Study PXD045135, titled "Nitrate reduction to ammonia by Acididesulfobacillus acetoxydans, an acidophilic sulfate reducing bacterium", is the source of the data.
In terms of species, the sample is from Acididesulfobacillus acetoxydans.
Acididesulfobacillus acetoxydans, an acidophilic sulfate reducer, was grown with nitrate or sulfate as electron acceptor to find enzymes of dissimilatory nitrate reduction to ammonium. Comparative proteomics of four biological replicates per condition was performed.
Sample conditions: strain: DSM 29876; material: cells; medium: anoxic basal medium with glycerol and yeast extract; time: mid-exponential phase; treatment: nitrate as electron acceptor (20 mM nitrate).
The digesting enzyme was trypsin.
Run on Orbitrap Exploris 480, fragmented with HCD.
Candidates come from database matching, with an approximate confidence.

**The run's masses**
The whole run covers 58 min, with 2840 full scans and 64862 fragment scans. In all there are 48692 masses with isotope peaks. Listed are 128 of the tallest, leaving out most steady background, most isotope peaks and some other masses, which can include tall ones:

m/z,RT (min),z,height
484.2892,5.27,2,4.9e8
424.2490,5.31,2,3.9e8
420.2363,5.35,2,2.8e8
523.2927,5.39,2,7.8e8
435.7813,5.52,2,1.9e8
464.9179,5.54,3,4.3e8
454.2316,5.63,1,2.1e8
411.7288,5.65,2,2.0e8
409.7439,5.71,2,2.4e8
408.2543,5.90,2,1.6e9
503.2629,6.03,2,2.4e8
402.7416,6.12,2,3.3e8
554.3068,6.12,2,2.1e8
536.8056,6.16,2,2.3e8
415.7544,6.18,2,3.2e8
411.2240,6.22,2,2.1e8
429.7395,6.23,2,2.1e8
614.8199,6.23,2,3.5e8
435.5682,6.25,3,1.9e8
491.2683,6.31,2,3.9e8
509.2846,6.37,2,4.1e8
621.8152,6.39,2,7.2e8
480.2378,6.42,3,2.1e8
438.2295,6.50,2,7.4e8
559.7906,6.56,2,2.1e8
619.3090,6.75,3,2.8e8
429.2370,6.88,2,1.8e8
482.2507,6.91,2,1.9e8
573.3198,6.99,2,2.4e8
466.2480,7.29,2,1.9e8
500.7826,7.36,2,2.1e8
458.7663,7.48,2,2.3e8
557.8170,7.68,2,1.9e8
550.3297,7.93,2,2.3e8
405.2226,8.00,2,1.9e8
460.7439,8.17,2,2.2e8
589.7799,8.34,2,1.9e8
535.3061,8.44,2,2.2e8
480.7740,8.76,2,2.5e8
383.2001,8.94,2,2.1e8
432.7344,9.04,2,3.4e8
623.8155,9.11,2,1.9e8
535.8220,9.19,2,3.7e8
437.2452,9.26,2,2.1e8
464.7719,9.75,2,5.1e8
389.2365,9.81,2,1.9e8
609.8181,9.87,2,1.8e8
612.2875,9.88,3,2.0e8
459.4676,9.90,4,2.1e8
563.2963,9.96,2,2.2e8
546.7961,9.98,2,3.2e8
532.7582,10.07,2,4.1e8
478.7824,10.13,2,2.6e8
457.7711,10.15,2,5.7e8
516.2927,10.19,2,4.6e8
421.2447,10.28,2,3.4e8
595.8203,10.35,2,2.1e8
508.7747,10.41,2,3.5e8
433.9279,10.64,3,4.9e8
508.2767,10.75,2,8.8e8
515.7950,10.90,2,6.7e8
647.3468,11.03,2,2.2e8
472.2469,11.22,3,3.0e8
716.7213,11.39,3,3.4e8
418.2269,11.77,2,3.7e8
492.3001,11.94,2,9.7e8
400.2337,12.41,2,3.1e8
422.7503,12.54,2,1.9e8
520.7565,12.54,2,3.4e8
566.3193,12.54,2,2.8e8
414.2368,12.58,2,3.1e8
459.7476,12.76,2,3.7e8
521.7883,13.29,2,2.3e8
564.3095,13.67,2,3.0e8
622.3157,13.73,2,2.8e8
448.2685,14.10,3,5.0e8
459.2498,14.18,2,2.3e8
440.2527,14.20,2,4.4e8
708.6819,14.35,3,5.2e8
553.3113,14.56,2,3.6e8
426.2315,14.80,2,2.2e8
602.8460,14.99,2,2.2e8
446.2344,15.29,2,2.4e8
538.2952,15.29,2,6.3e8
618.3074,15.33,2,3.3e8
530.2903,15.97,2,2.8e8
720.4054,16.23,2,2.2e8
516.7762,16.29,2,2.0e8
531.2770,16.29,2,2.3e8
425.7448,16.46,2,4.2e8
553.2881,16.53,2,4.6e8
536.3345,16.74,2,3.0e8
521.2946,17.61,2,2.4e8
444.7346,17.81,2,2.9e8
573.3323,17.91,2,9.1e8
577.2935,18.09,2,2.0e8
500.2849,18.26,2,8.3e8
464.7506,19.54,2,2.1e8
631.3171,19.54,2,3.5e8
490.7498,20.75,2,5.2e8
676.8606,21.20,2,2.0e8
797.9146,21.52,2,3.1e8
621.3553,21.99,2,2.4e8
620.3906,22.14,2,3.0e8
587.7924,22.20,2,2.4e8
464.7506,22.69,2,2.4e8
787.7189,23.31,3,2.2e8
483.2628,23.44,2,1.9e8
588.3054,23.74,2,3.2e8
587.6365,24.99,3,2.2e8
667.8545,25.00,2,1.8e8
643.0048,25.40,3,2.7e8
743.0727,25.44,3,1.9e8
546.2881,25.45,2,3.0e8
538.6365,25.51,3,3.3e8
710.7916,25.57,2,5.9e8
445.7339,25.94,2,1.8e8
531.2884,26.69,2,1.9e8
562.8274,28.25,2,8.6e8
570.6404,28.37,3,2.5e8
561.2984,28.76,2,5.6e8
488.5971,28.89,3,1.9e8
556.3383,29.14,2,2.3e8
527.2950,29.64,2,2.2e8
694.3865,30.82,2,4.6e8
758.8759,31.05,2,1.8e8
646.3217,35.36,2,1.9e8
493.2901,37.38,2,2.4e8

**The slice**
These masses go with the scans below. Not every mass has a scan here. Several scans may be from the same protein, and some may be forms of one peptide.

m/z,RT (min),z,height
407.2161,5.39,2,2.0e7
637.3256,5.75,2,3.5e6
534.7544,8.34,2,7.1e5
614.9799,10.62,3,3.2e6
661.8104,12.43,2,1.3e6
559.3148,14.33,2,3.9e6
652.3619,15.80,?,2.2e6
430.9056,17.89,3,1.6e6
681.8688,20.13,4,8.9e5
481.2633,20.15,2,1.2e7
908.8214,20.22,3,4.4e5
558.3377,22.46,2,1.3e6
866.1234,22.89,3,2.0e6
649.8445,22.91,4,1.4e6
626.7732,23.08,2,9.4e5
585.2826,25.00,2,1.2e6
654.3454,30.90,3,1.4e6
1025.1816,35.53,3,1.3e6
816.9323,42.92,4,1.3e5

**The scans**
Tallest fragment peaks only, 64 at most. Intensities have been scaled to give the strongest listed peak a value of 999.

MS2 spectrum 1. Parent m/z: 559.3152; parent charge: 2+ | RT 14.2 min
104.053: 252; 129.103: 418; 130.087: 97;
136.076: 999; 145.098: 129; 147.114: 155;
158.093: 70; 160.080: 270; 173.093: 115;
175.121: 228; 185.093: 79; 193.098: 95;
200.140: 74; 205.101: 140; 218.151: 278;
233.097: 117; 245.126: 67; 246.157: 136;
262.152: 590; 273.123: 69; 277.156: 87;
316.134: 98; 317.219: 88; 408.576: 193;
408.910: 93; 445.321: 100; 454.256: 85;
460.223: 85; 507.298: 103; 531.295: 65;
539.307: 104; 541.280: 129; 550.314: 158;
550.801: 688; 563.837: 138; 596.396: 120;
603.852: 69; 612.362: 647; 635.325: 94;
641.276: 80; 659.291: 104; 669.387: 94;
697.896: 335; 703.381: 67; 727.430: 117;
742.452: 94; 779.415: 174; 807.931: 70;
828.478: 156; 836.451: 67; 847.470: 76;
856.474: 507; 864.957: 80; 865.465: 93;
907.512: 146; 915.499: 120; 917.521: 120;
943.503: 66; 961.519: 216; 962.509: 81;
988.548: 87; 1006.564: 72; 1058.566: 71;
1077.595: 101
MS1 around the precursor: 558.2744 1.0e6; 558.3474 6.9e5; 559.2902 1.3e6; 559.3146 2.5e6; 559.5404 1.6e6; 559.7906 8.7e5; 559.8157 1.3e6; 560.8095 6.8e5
Putative peptide: RNLVLMESR
Assignment confidence: firm, 99%
Other candidates: none in contention
From: CoB--CoM heterodisulfide reductase iron-sulfur subunit D (DEACI_0461, A0A8S0WE39)
Identified fragments:
  550.801 precursor-17(2+)
  262.152 y2
  856.474 b7
  104.053 imm. M
  175.121 y1
  961.519 y8
  550.314 precursor-18(2+)
  828.478 a7
  596.396 b5
  727.430 b6
  635.325 y5
  847.470 y7
  158.093 y1-17
  245.126 y2-17
  943.503 b8

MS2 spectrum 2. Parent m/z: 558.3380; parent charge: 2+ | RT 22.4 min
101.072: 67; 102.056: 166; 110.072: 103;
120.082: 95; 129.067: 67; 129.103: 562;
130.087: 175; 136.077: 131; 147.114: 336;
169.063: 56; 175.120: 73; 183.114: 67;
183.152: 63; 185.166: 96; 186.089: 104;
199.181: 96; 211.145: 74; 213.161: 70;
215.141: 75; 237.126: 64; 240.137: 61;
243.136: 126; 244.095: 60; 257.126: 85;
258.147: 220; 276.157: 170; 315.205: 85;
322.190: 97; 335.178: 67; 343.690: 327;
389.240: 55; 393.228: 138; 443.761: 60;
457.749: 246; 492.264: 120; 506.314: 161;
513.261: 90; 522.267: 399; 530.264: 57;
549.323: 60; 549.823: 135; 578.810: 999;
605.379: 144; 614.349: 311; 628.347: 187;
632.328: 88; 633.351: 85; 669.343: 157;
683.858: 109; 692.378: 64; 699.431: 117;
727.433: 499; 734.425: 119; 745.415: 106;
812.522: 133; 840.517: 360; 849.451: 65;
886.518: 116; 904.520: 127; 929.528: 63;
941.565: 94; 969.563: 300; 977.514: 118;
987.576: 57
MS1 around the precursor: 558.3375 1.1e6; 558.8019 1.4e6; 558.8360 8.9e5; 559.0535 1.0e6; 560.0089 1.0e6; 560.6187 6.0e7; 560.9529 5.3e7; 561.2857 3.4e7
Putative peptide: RVLMNLLEK
Assignment confidence: firm, 99%
Other candidates: none in contention
From: Translation initiation factor 2 (DEACI_0360, A0A8S0Y3W1)
Identified fragments:
  129.103 y1-18
  727.433 b6
  840.517 b7
  147.114 y1
  614.349 b5
  969.563 b8
  258.147 y2-18
  130.087 y1-17
  276.157 y2
  102.056 imm. E
  549.823 precursor-17(2+)
  812.522 a7
  941.565 a8
  389.240 y3
Likely also present: AIHALVEDQVLEVEPGRNSR, 4+, precursor 558.80. Ions: y1 175.120, b3 322.190, b4 393.228, b5 506.314, b6 605.379, b7 734.425, b8 849.451, b9 977.514

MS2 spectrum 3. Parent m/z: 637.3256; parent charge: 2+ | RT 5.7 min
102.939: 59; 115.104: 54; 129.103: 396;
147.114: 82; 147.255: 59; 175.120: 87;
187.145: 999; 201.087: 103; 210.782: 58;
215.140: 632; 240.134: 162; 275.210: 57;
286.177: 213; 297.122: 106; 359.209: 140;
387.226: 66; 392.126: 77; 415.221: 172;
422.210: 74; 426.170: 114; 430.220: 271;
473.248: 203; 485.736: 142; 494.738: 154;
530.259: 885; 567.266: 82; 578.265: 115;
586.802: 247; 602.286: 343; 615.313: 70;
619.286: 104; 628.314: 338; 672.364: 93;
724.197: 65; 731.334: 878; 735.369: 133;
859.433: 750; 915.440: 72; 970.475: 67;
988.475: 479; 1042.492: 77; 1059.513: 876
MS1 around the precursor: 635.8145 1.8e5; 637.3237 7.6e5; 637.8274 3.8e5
Putative peptide: TLAEKEENPSR
Assignment confidence: firm, 99%
Other candidates: none in contention
From: Formate C-acetyltransferase (DEACI_0759, A0A8S0W6S0)
Identified fragments:
  187.145 a2
  530.259 y9(2+)
  731.334 y6
  1059.513 y9
  859.433 y7
  215.140 b2
  988.475 y8
  602.286 y5
  430.220 y7(2+)
  586.802 y10(2+)
  286.177 b3
  473.248 y4
  415.221 b4
  494.738 y8(2+)
  485.736 y8-18(2+)
  359.209 y3
  201.087 int(AE)
  672.364 b6
  175.120 y1
  1042.492 y9-17
  915.440 b8
  387.226 a4

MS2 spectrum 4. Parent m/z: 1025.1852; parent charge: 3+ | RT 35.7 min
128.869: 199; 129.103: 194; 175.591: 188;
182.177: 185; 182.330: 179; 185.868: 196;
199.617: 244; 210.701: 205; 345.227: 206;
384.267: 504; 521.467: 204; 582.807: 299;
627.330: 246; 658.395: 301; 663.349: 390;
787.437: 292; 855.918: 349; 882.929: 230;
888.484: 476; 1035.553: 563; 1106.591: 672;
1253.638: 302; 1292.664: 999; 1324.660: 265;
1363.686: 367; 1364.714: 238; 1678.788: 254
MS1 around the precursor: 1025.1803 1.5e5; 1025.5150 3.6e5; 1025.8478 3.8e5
Putative peptide: KLAAPAQASGESAAAAEDAAGEAFTEEALGLR
Assignment confidence: good, 90%
Other candidates: none in contention
From: CoB--CoM heterodisulfide reductase iron-sulfur subunit D (DEACI_0461, A0A8S0WE39)
Identified fragments:
  1292.664 y12
  1106.591 y10
  1035.553 y9
  384.267 b4
  888.484 y8
  1363.686 y13
  855.918 b19(2+)
  1253.638 b14
  658.395 y6
  582.807 b13-18(2+)
  787.437 y7
  1324.660 b15
  1678.788 y16
  627.330 b14(2+)
  882.929 b20-17(2+)
  345.227 y3

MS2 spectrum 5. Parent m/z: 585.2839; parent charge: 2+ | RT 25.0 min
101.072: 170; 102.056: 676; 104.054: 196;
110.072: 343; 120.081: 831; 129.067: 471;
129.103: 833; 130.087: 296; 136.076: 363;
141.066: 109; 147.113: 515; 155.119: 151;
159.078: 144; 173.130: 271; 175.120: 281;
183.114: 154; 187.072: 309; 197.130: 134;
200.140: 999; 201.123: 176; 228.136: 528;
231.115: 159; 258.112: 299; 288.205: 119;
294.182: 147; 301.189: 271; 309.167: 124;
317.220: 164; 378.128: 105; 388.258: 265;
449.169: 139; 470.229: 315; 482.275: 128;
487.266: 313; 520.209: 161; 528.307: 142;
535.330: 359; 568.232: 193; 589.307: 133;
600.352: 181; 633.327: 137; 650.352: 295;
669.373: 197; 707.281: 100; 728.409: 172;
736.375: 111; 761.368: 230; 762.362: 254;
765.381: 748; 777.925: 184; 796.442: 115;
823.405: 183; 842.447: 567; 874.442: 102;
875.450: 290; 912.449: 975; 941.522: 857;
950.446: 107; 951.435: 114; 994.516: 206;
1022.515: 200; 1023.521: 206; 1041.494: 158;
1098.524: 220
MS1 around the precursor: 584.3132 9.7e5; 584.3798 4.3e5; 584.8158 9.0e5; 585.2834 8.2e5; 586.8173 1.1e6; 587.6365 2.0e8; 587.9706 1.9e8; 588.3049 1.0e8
Putative peptide: AGEFDDFAAVK
Assignment confidence: firm, 99%
Other candidates: none in contention
From: Formate C-acetyltransferase (DEACI_0759, A0A8S0W6S0)
Identified fragments:
  912.449 y8
  129.103 y1-18
  120.081 imm. F
  765.381 y7
  102.056 imm. E
  147.113 y1
  129.067 b2
  535.330 y5
  258.112 b3
  130.087 y1-17
  650.352 y6
  388.258 y4
  1098.524 y10
  101.072 a2
  317.220 y3
  520.209 b5
  1041.494 y9
  449.169 int(GEFD)
  633.327 y6-17

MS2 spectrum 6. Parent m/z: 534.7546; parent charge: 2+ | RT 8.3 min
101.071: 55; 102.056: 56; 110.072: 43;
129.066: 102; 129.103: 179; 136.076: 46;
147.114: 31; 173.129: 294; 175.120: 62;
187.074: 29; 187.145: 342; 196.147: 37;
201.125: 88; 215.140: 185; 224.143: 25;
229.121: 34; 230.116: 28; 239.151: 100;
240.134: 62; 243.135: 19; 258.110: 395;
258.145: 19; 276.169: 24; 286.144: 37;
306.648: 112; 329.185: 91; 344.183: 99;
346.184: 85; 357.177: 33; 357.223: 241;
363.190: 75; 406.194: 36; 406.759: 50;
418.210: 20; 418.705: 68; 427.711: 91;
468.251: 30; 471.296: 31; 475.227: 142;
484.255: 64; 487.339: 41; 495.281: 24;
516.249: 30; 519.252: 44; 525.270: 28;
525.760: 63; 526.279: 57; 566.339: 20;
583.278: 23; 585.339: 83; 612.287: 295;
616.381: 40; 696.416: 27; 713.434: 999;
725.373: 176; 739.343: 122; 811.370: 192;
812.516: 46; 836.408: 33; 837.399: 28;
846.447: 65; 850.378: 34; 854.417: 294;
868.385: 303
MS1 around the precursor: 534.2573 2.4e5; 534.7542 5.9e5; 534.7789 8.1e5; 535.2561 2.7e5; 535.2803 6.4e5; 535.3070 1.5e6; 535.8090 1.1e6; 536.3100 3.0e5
Putative peptide: TVEGYTNER
Assignment confidence: firm, 99%
Other candidates: none in contention
From: Formate C-acetyltransferase (DEACI_0759, A0A8S0W6S0)
Identified fragments:
  868.385 y7
  173.129 a2
  475.227 y8-18(2+)
  739.343 y6
  201.125 b2
  175.120 y1
  102.056 imm. E
  136.076 imm. Y
  519.252 y4
  850.378 y7-18
  418.210 y3
Likely also present: AGEVPEAIRK, 2+, precursor 535.31. Ions: b2 129.066, y1 147.114, b3 258.110, b4 357.177, y4 487.339, b6 583.278, y5 616.381, y6 713.434

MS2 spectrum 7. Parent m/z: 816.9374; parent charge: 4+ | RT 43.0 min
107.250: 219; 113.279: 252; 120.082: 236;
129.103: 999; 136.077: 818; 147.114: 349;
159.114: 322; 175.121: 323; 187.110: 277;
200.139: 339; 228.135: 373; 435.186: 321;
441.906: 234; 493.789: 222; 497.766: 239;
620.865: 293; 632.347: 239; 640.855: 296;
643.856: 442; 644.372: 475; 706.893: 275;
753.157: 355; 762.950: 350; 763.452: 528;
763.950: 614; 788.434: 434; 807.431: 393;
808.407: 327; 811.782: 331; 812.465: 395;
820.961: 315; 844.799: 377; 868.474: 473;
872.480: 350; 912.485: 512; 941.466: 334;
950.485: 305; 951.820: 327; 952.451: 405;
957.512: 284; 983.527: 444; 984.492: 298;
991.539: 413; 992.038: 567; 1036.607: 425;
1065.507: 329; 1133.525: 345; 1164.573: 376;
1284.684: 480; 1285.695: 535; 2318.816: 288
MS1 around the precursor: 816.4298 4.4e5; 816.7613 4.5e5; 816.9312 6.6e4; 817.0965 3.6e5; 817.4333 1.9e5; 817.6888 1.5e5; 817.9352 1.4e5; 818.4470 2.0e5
Putative peptide: no peptide assigned

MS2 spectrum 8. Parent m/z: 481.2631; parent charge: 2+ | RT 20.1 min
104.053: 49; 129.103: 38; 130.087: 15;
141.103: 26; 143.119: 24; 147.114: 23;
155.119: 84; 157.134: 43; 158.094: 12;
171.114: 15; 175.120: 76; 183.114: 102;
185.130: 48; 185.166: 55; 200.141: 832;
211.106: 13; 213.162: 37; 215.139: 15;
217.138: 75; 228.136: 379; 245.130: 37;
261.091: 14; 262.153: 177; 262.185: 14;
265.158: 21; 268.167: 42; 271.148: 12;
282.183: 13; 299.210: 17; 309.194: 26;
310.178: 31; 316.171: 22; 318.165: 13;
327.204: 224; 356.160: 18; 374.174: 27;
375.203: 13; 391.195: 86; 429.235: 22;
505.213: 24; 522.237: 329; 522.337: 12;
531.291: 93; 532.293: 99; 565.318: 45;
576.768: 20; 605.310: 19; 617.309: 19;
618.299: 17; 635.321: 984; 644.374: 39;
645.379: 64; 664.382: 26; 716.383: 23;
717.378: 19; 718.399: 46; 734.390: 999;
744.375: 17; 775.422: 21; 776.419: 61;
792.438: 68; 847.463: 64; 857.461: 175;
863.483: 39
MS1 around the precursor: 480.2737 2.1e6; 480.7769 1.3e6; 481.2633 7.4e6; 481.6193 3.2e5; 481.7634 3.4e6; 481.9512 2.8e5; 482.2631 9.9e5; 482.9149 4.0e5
Relative to scan 1, this peptide measures about 156.10 Da lighter. Recurring here: scan 1's y1, y2 and y5.
Putative peptide: NLVLMESR
Assignment confidence: firm, 99%
Other candidates: none in contention
From: CoB--CoM heterodisulfide reductase iron-sulfur subunit D (DEACI_0461, A0A8S0WE39)
Identified fragments:
  734.390 y6
  635.321 y5
  200.141 a2
  228.136 b2
  522.237 y4
  327.204 b3
  262.153 y2
  391.195 y3
  175.120 y1
  185.166 int(LV-28)
  104.053 imm. M
  213.162 int(LV)
  310.178 b3-17
  374.174 int(LME)
  309.194 b3-18
  505.213 y4-17
  716.383 y6-18
  617.309 y5-18
  618.299 y5-17
  299.210 a3
  261.091 int(ME)
  211.106 b2-17
  318.165 y5(2+)
  158.094 y1-17
Likely also present: LAMIGVAER, 2+, precursor 480.27. Ions: b2 185.130, b3 316.171, y3 375.203, y5 531.291, y6 644.374, y7 775.422

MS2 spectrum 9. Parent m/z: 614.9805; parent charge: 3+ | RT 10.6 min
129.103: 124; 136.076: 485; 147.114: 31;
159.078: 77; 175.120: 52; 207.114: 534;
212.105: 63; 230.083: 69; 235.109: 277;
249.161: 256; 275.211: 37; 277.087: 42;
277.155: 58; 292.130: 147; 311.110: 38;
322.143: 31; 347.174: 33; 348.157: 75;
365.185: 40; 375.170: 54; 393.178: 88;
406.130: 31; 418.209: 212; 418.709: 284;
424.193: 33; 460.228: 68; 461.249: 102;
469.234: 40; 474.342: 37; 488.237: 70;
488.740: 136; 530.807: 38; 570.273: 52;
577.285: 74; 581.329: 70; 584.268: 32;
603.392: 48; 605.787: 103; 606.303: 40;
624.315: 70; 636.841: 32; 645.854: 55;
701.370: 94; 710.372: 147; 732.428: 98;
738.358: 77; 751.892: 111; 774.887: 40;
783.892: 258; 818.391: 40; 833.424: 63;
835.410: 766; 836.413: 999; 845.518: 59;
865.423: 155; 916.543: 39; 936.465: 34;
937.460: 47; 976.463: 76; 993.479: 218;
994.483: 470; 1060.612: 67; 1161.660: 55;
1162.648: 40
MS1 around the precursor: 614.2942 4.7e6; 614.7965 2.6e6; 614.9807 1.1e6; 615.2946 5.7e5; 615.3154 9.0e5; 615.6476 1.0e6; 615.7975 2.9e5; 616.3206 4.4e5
Putative peptide: IYM(ox)EETGSALEEAKKK
Assignment confidence: firm, 99%
Other candidates: none in contention
From: CoB--CoM heterodisulfide reductase iron-sulfur subunit D (DEACI_0461, A0A8S0WE39)
Identified fragments:
  136.076 imm. Y
  783.892 y14(2+)
  249.161 a2
  865.423 y15(2+)
  710.372 y13(2+)
  129.103 y1-18
  751.892 y14-64(2+)
  732.428 y6
  701.370 y13-18(2+)
  577.285 y15(3+)
  581.329 y11(2+)
  1060.612 y10
  833.424 y15-64(2+)
  845.518 y7
  277.155 b2
  645.854 y12(2+)
  1161.660 y11
  603.392 y5
  774.887 y14-18(2+)
  916.543 y8
  530.807 y10(2+)
  474.342 y4
  275.211 y2
  424.193 b3
  636.841 y12-18(2+)
  147.114 y1
  406.130 int(M(ox)EE)
Likely also present: AYGTPNYGTQR, 2+, precursor 614.29. Ions: y1 175.120, b2 235.109, b3 292.130, b4 393.178, y4 461.249, y5 624.315, y6 738.358, y7 835.410, y8 936.465, y9 993.479

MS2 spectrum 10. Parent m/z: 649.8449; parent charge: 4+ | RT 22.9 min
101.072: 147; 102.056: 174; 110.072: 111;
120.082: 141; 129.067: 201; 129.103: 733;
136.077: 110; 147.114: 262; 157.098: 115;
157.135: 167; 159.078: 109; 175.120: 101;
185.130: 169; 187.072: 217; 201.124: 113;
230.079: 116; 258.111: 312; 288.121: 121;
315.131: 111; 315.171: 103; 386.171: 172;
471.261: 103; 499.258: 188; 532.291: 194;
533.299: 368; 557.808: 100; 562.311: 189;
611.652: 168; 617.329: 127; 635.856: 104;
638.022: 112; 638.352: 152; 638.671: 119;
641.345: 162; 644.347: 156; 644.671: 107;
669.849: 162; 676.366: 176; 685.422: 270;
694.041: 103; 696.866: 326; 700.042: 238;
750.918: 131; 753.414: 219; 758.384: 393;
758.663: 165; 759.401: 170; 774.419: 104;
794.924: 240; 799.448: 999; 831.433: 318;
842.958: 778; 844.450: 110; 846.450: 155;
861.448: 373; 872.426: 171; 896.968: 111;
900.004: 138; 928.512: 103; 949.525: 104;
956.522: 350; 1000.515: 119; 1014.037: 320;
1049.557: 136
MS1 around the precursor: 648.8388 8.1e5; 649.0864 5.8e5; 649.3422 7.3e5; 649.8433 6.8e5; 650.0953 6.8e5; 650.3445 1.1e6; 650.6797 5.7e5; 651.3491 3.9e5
Putative peptide: AGEQLADGGLSPMVGRDEKGPTAVLK
Assignment confidence: good, 90%
Other candidates: none in contention
From: Formate C-acetyltransferase (DEACI_0759, A0A8S0W6S0)
Identified fragments:
  799.448 y15(2+)
  842.958 y16(2+)
  129.103 y1-18
  533.299 y15(3+)
  956.522 y19(2+)
  1014.037 y20(2+)
  258.111 b3
  685.422 y7
  147.114 y1
  700.042 y21(3+)
  187.072 int(GE)
  129.067 b2
  562.311 y16(3+)
  499.258 b5
  676.366 y20(3+)
  102.056 imm. E
  386.171 b4
  185.130 int(LA)
  157.135 int(LA-28)
  638.352 y19(3+) iso1
  101.072 a2
  1049.557 y21(2+)
  750.918 y14(2+)
  230.079 int(DGG)
  157.098 int(VG)
  201.124 int(LS)
  638.022 y19(3+)
  315.131 int(GEQ)
  159.078 int(GE-28)
  635.856 y12(2+)
  315.171 int(EKG)
  471.261 a5

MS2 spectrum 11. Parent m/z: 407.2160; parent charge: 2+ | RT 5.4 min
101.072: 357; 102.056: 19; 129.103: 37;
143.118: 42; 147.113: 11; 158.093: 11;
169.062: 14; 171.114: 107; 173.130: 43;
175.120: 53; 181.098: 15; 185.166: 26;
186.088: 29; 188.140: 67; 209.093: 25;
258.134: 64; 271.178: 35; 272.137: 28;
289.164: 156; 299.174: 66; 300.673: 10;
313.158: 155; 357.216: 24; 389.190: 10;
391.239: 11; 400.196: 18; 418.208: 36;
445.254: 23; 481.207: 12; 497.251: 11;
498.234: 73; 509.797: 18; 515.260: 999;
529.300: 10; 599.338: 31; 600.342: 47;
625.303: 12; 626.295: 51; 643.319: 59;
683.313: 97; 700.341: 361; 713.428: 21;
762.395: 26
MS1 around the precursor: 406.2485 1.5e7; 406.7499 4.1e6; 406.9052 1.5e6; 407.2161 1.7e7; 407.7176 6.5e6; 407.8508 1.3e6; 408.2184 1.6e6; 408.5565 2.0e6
Putative peptide: LGQPENR
Assignment confidence: firm, 99%
Other candidates: none in contention
From: CoB--CoM heterodisulfide reductase iron-sulfur subunit D (DEACI_0461, A0A8S0WE39)
Identified fragments:
  515.260 y4
  700.341 y6
  101.072 imm. Q
  289.164 y2
  313.158 y5-18(2+)
  171.114 b2
  683.313 y6-17
  498.234 y4-17
  299.174 b3
  258.134 y4(2+)
  643.319 y5
  175.120 y1
  626.295 y5-17
  143.118 a2
  418.208 y3
  271.178 a3
  186.088 int(GQ)
  272.137 y2-17
  102.056 imm. E
  400.196 y3-18
  625.303 y5-18
  497.251 y4-18
  158.093 y1-17

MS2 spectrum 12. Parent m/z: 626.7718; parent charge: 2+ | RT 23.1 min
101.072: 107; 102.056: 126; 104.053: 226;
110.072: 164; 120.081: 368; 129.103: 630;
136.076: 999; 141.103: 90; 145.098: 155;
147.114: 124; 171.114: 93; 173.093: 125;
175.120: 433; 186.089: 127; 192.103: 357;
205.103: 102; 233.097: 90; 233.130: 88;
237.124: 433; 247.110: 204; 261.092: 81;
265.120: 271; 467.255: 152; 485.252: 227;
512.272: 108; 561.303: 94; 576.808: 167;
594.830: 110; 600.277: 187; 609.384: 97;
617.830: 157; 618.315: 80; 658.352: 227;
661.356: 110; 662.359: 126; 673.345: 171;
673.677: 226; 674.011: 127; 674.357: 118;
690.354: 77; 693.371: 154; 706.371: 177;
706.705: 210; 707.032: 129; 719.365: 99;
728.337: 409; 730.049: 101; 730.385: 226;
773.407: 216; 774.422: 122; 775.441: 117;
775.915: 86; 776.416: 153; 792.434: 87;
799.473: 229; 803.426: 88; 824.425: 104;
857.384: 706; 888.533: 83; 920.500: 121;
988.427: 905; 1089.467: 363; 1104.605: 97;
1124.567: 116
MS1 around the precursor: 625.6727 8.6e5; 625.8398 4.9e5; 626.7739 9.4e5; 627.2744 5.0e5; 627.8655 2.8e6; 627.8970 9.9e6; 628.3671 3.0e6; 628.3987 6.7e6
Putative peptide: YTMEQDFYR
Assignment confidence: firm, 99%
Other candidates: none in contention
From: Aspartate racemase (DEACI_3360, A0A8S0X0N5)
Identified fragments:
  136.076 imm. Y
  988.427 y7
  857.384 y6
  237.124 a2
  175.120 y1
  728.337 y5
  120.081 imm. F
  1089.467 y8
  265.120 b2
  485.252 y3
  104.053 imm. M
  247.110 b2-18
  600.277 y4
  102.056 imm. E
  101.072 imm. Q
  205.103 int(TM-28)
  233.097 int(TM)
  261.092 int(ME)

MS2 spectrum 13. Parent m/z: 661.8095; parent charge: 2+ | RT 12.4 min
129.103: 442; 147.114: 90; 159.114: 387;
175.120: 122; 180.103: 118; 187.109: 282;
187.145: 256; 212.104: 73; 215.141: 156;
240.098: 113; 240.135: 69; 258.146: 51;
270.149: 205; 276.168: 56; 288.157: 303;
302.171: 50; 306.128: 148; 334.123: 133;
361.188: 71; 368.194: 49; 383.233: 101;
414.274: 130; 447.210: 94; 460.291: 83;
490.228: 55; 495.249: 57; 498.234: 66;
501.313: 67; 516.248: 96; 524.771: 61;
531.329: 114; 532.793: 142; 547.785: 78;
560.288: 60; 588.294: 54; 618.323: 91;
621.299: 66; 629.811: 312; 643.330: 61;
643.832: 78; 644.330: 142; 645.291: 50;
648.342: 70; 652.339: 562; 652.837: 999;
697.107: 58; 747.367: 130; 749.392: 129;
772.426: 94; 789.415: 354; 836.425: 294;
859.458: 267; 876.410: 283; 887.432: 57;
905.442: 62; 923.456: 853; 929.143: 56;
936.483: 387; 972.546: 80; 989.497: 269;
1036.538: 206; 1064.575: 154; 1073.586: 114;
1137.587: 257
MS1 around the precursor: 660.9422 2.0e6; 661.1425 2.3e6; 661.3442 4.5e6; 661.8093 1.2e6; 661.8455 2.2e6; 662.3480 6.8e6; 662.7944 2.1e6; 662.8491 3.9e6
Putative peptide: M(ox)WLEEKEGER
Assignment confidence: good, 90%
Other candidates: none in contention
From: CoB--CoM heterodisulfide reductase iron-sulfur subunit D (DEACI_0461, A0A8S0WE39)
Identified fragments:
  629.811 precursor-64(2+)
  876.410 y7
  989.497 y8
  306.128 a2
  334.123 b2
  747.367 y6
  175.120 y1
  447.210 b3
  618.323 y5
  361.188 y3
  495.249 y8(2+)
  490.228 y4
  588.294 y9(2+)
Likely also present: SVTLSSTM(ox)SPAVK, 2+, precursor 662.35. Ions: y1 147.114, b2 187.109, b3 288.157, y4 414.274, y6 648.342, y7 749.392, y8 836.425, y9 923.456, y10 1036.538, y11 1137.587

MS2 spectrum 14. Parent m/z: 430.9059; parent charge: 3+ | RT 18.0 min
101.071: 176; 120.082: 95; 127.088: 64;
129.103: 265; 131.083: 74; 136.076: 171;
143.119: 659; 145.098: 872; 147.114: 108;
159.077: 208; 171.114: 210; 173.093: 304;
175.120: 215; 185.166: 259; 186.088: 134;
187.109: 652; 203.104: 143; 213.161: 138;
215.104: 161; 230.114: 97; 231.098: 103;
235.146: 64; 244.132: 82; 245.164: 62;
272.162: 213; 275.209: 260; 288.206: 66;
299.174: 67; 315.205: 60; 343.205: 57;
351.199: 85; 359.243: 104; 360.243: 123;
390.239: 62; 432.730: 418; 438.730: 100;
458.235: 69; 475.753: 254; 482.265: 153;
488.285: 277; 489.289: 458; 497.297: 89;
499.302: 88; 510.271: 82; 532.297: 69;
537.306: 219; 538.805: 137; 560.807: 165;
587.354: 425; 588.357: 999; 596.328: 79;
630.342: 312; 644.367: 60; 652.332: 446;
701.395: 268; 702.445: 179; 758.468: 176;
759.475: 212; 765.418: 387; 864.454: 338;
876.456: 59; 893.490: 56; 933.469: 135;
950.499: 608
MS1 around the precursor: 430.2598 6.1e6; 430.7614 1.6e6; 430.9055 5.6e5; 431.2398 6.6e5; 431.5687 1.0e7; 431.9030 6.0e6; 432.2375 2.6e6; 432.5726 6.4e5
Putative peptide: DVLVYGFGHKR
Assignment confidence: firm, 99%
Other candidates: none in contention
From: CoB--CoM heterodisulfide reductase iron-sulfur subunit D (DEACI_0461, A0A8S0WE39)
Identified fragments:
  187.109 a2
  432.730 y7(2+)
  864.454 y7
  701.395 y6
  175.120 y1
  136.076 imm. Y
  215.104 b2
  482.265 y8(2+)
  538.805 y9(2+)
  120.082 imm. F
  497.297 y4
  351.199 y6(2+)
  644.367 y5
Likely also present: TAGIGQIDFDKK, 3+, precursor 431.57. Ions: y1 147.114, b2 173.093, b3 230.114, y2 275.209, y3 390.239, y4 537.306, y5 652.332, y6 765.418, y8 950.499

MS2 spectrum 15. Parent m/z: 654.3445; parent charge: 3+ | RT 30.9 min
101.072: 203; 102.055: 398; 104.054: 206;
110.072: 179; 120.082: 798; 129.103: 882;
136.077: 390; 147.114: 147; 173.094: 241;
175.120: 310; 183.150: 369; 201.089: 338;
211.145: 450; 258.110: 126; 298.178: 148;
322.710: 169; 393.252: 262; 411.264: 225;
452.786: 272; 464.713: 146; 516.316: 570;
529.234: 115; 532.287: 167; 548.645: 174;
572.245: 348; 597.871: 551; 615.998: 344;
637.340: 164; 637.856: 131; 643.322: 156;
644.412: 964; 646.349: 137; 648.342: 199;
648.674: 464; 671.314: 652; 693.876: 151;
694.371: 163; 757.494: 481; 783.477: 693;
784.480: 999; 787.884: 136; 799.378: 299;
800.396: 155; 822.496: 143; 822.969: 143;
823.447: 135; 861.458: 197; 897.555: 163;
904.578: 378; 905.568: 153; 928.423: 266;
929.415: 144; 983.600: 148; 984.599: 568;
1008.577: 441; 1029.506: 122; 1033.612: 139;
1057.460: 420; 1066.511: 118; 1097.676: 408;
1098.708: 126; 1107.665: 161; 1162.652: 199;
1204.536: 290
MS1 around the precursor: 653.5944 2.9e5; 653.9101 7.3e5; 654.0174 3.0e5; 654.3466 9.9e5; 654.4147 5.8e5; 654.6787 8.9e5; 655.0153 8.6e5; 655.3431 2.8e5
Putative peptide: DRENGVQEEFIKEVLR
Assignment confidence: firm, 99%
Other candidates: none in contention
From: Formate C-acetyltransferase (DEACI_0759, A0A8S0W6S0)
Identified fragments:
  644.412 y5
  120.082 imm. F
  671.314 b6
  516.316 y4
  757.494 y6
  648.674 precursor-17(3+)
  1057.460 b9
  102.055 imm. E
  904.578 y7
  572.245 b5
  615.998 y15(3+)
  175.120 y1
  799.378 b7
  1204.536 b10
  452.786 y7(2+)
  928.423 b8
  101.072 imm. Q
  648.342 precursor-18(3+)
  1162.652 y9
  322.710 y5(2+)
  637.340 y10-17(2+)
  643.322 a6
  464.713 b8(2+)
  1033.612 y8
  787.884 b13(2+)
  258.110 int(QE)
  529.234 b9(2+)

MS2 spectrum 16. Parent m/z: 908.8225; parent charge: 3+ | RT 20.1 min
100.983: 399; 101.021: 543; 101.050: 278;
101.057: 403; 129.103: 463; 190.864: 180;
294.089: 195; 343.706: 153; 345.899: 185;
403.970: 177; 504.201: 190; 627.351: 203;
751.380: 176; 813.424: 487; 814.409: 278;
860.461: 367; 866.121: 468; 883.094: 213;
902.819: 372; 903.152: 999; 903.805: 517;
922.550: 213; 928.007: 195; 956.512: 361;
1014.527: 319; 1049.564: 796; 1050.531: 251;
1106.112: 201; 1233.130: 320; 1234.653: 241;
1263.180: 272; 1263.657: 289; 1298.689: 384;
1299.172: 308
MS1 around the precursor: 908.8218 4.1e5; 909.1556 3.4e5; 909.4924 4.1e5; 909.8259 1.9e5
Against scan 10, this peptide measures about 128.10 Da heavier. Shared peaks include scan 10's y19(2+) and y21(2+). Moved by the same mass: that scan's b5 to 627.351 (b6 here).
Putative peptide: KAGEQLADGGLSPMVGRDEKGPTAVLK
Assignment confidence: good, 90%
Other candidates: none in contention
From: Formate C-acetyltransferase (DEACI_0759, A0A8S0W6S0)
Identified fragments:
  903.152 precursor-17(3+)
  1049.564 y21(2+)
  813.424 b8
  866.121 y26(3+)
  129.103 y1-18
  1298.689 y26(2+)
  902.819 precursor-18(3+)
  956.512 y19(2+)
  1233.130 b25(2+)
  1263.180 y25(2+)
  1234.653 y24(2+)
  627.351 b6
  1106.112 y22(2+)
  928.007 y18(2+)

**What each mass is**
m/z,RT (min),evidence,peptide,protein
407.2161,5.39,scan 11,LGQPENR,CoB--CoM heterodisulfide reductase iron-sulfur subunit D (A0A8S0WE39)
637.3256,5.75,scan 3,TLAEKEENPSR,Formate C-acetyltransferase (A0A8S0W6S0)
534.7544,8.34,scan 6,TVEGYTNER,Formate C-acetyltransferase (A0A8S0W6S0)
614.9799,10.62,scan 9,IYM(ox)EETGSALEEAKKK,CoB--CoM heterodisulfide reductase iron-sulfur subunit D (A0A8S0WE39)
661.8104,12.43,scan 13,M(ox)WLEEKEGER,CoB--CoM heterodisulfide reductase iron-sulfur subunit D (A0A8S0WE39)
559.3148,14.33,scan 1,RNLVLMESR,CoB--CoM heterodisulfide reductase iron-sulfur subunit D (A0A8S0WE39)
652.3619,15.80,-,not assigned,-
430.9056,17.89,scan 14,DVLVYGFGHKR,CoB--CoM heterodisulfide reductase iron-sulfur subunit D (A0A8S0WE39)
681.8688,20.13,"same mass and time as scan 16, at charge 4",KAGEQLADGGLSPMVGRDEKGPTAVLK,Formate C-acetyltransferase (A0A8S0W6S0)
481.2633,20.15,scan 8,NLVLMESR,CoB--CoM heterodisulfide reductase iron-sulfur subunit D (A0A8S0WE39)
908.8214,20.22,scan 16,KAGEQLADGGLSPMVGRDEKGPTAVLK,Formate C-acetyltransferase (A0A8S0W6S0)
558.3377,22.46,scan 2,RVLMNLLEK,Translation initiation factor 2 (A0A8S0Y3W1)
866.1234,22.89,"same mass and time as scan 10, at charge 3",AGEQLADGGLSPMVGRDEKGPTAVLK,Formate C-acetyltransferase (A0A8S0W6S0)
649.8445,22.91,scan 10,AGEQLADGGLSPMVGRDEKGPTAVLK,Formate C-acetyltransferase (A0A8S0W6S0)
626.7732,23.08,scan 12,YTMEQDFYR,Aspartate racemase (A0A8S0X0N5)
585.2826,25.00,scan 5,AGEFDDFAAVK,Formate C-acetyltransferase (A0A8S0W6S0)
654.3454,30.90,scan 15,DRENGVQEEFIKEVLR,Formate C-acetyltransferase (A0A8S0W6S0)
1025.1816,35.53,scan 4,KLAAPAQASGESAAAAEDAAGEAFTEEALGLR,CoB--CoM heterodisulfide reductase iron-sulfur subunit D (A0A8S0WE39)
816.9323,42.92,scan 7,not assigned,-

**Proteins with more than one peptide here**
- Scans 1, 4, 8, 9, 11, 13 and 14: 7 peptides of CoB--CoM heterodisulfide reductase iron-sulfur subunit D (DEACI_0461, A0A8S0WE39). These scans cover residues 40-46, 56-66, 311-357, 397-405 and 624-633 of its 688 residues.
- Scans 3, 5, 6, 10, 15 and 16: 6 peptides of Formate C-acetyltransferase (DEACI_0759, A0A8S0W6S0). These scans cover residues 213-223, 284-299, 452-462, 600-608 and 637-663 of its 765 residues.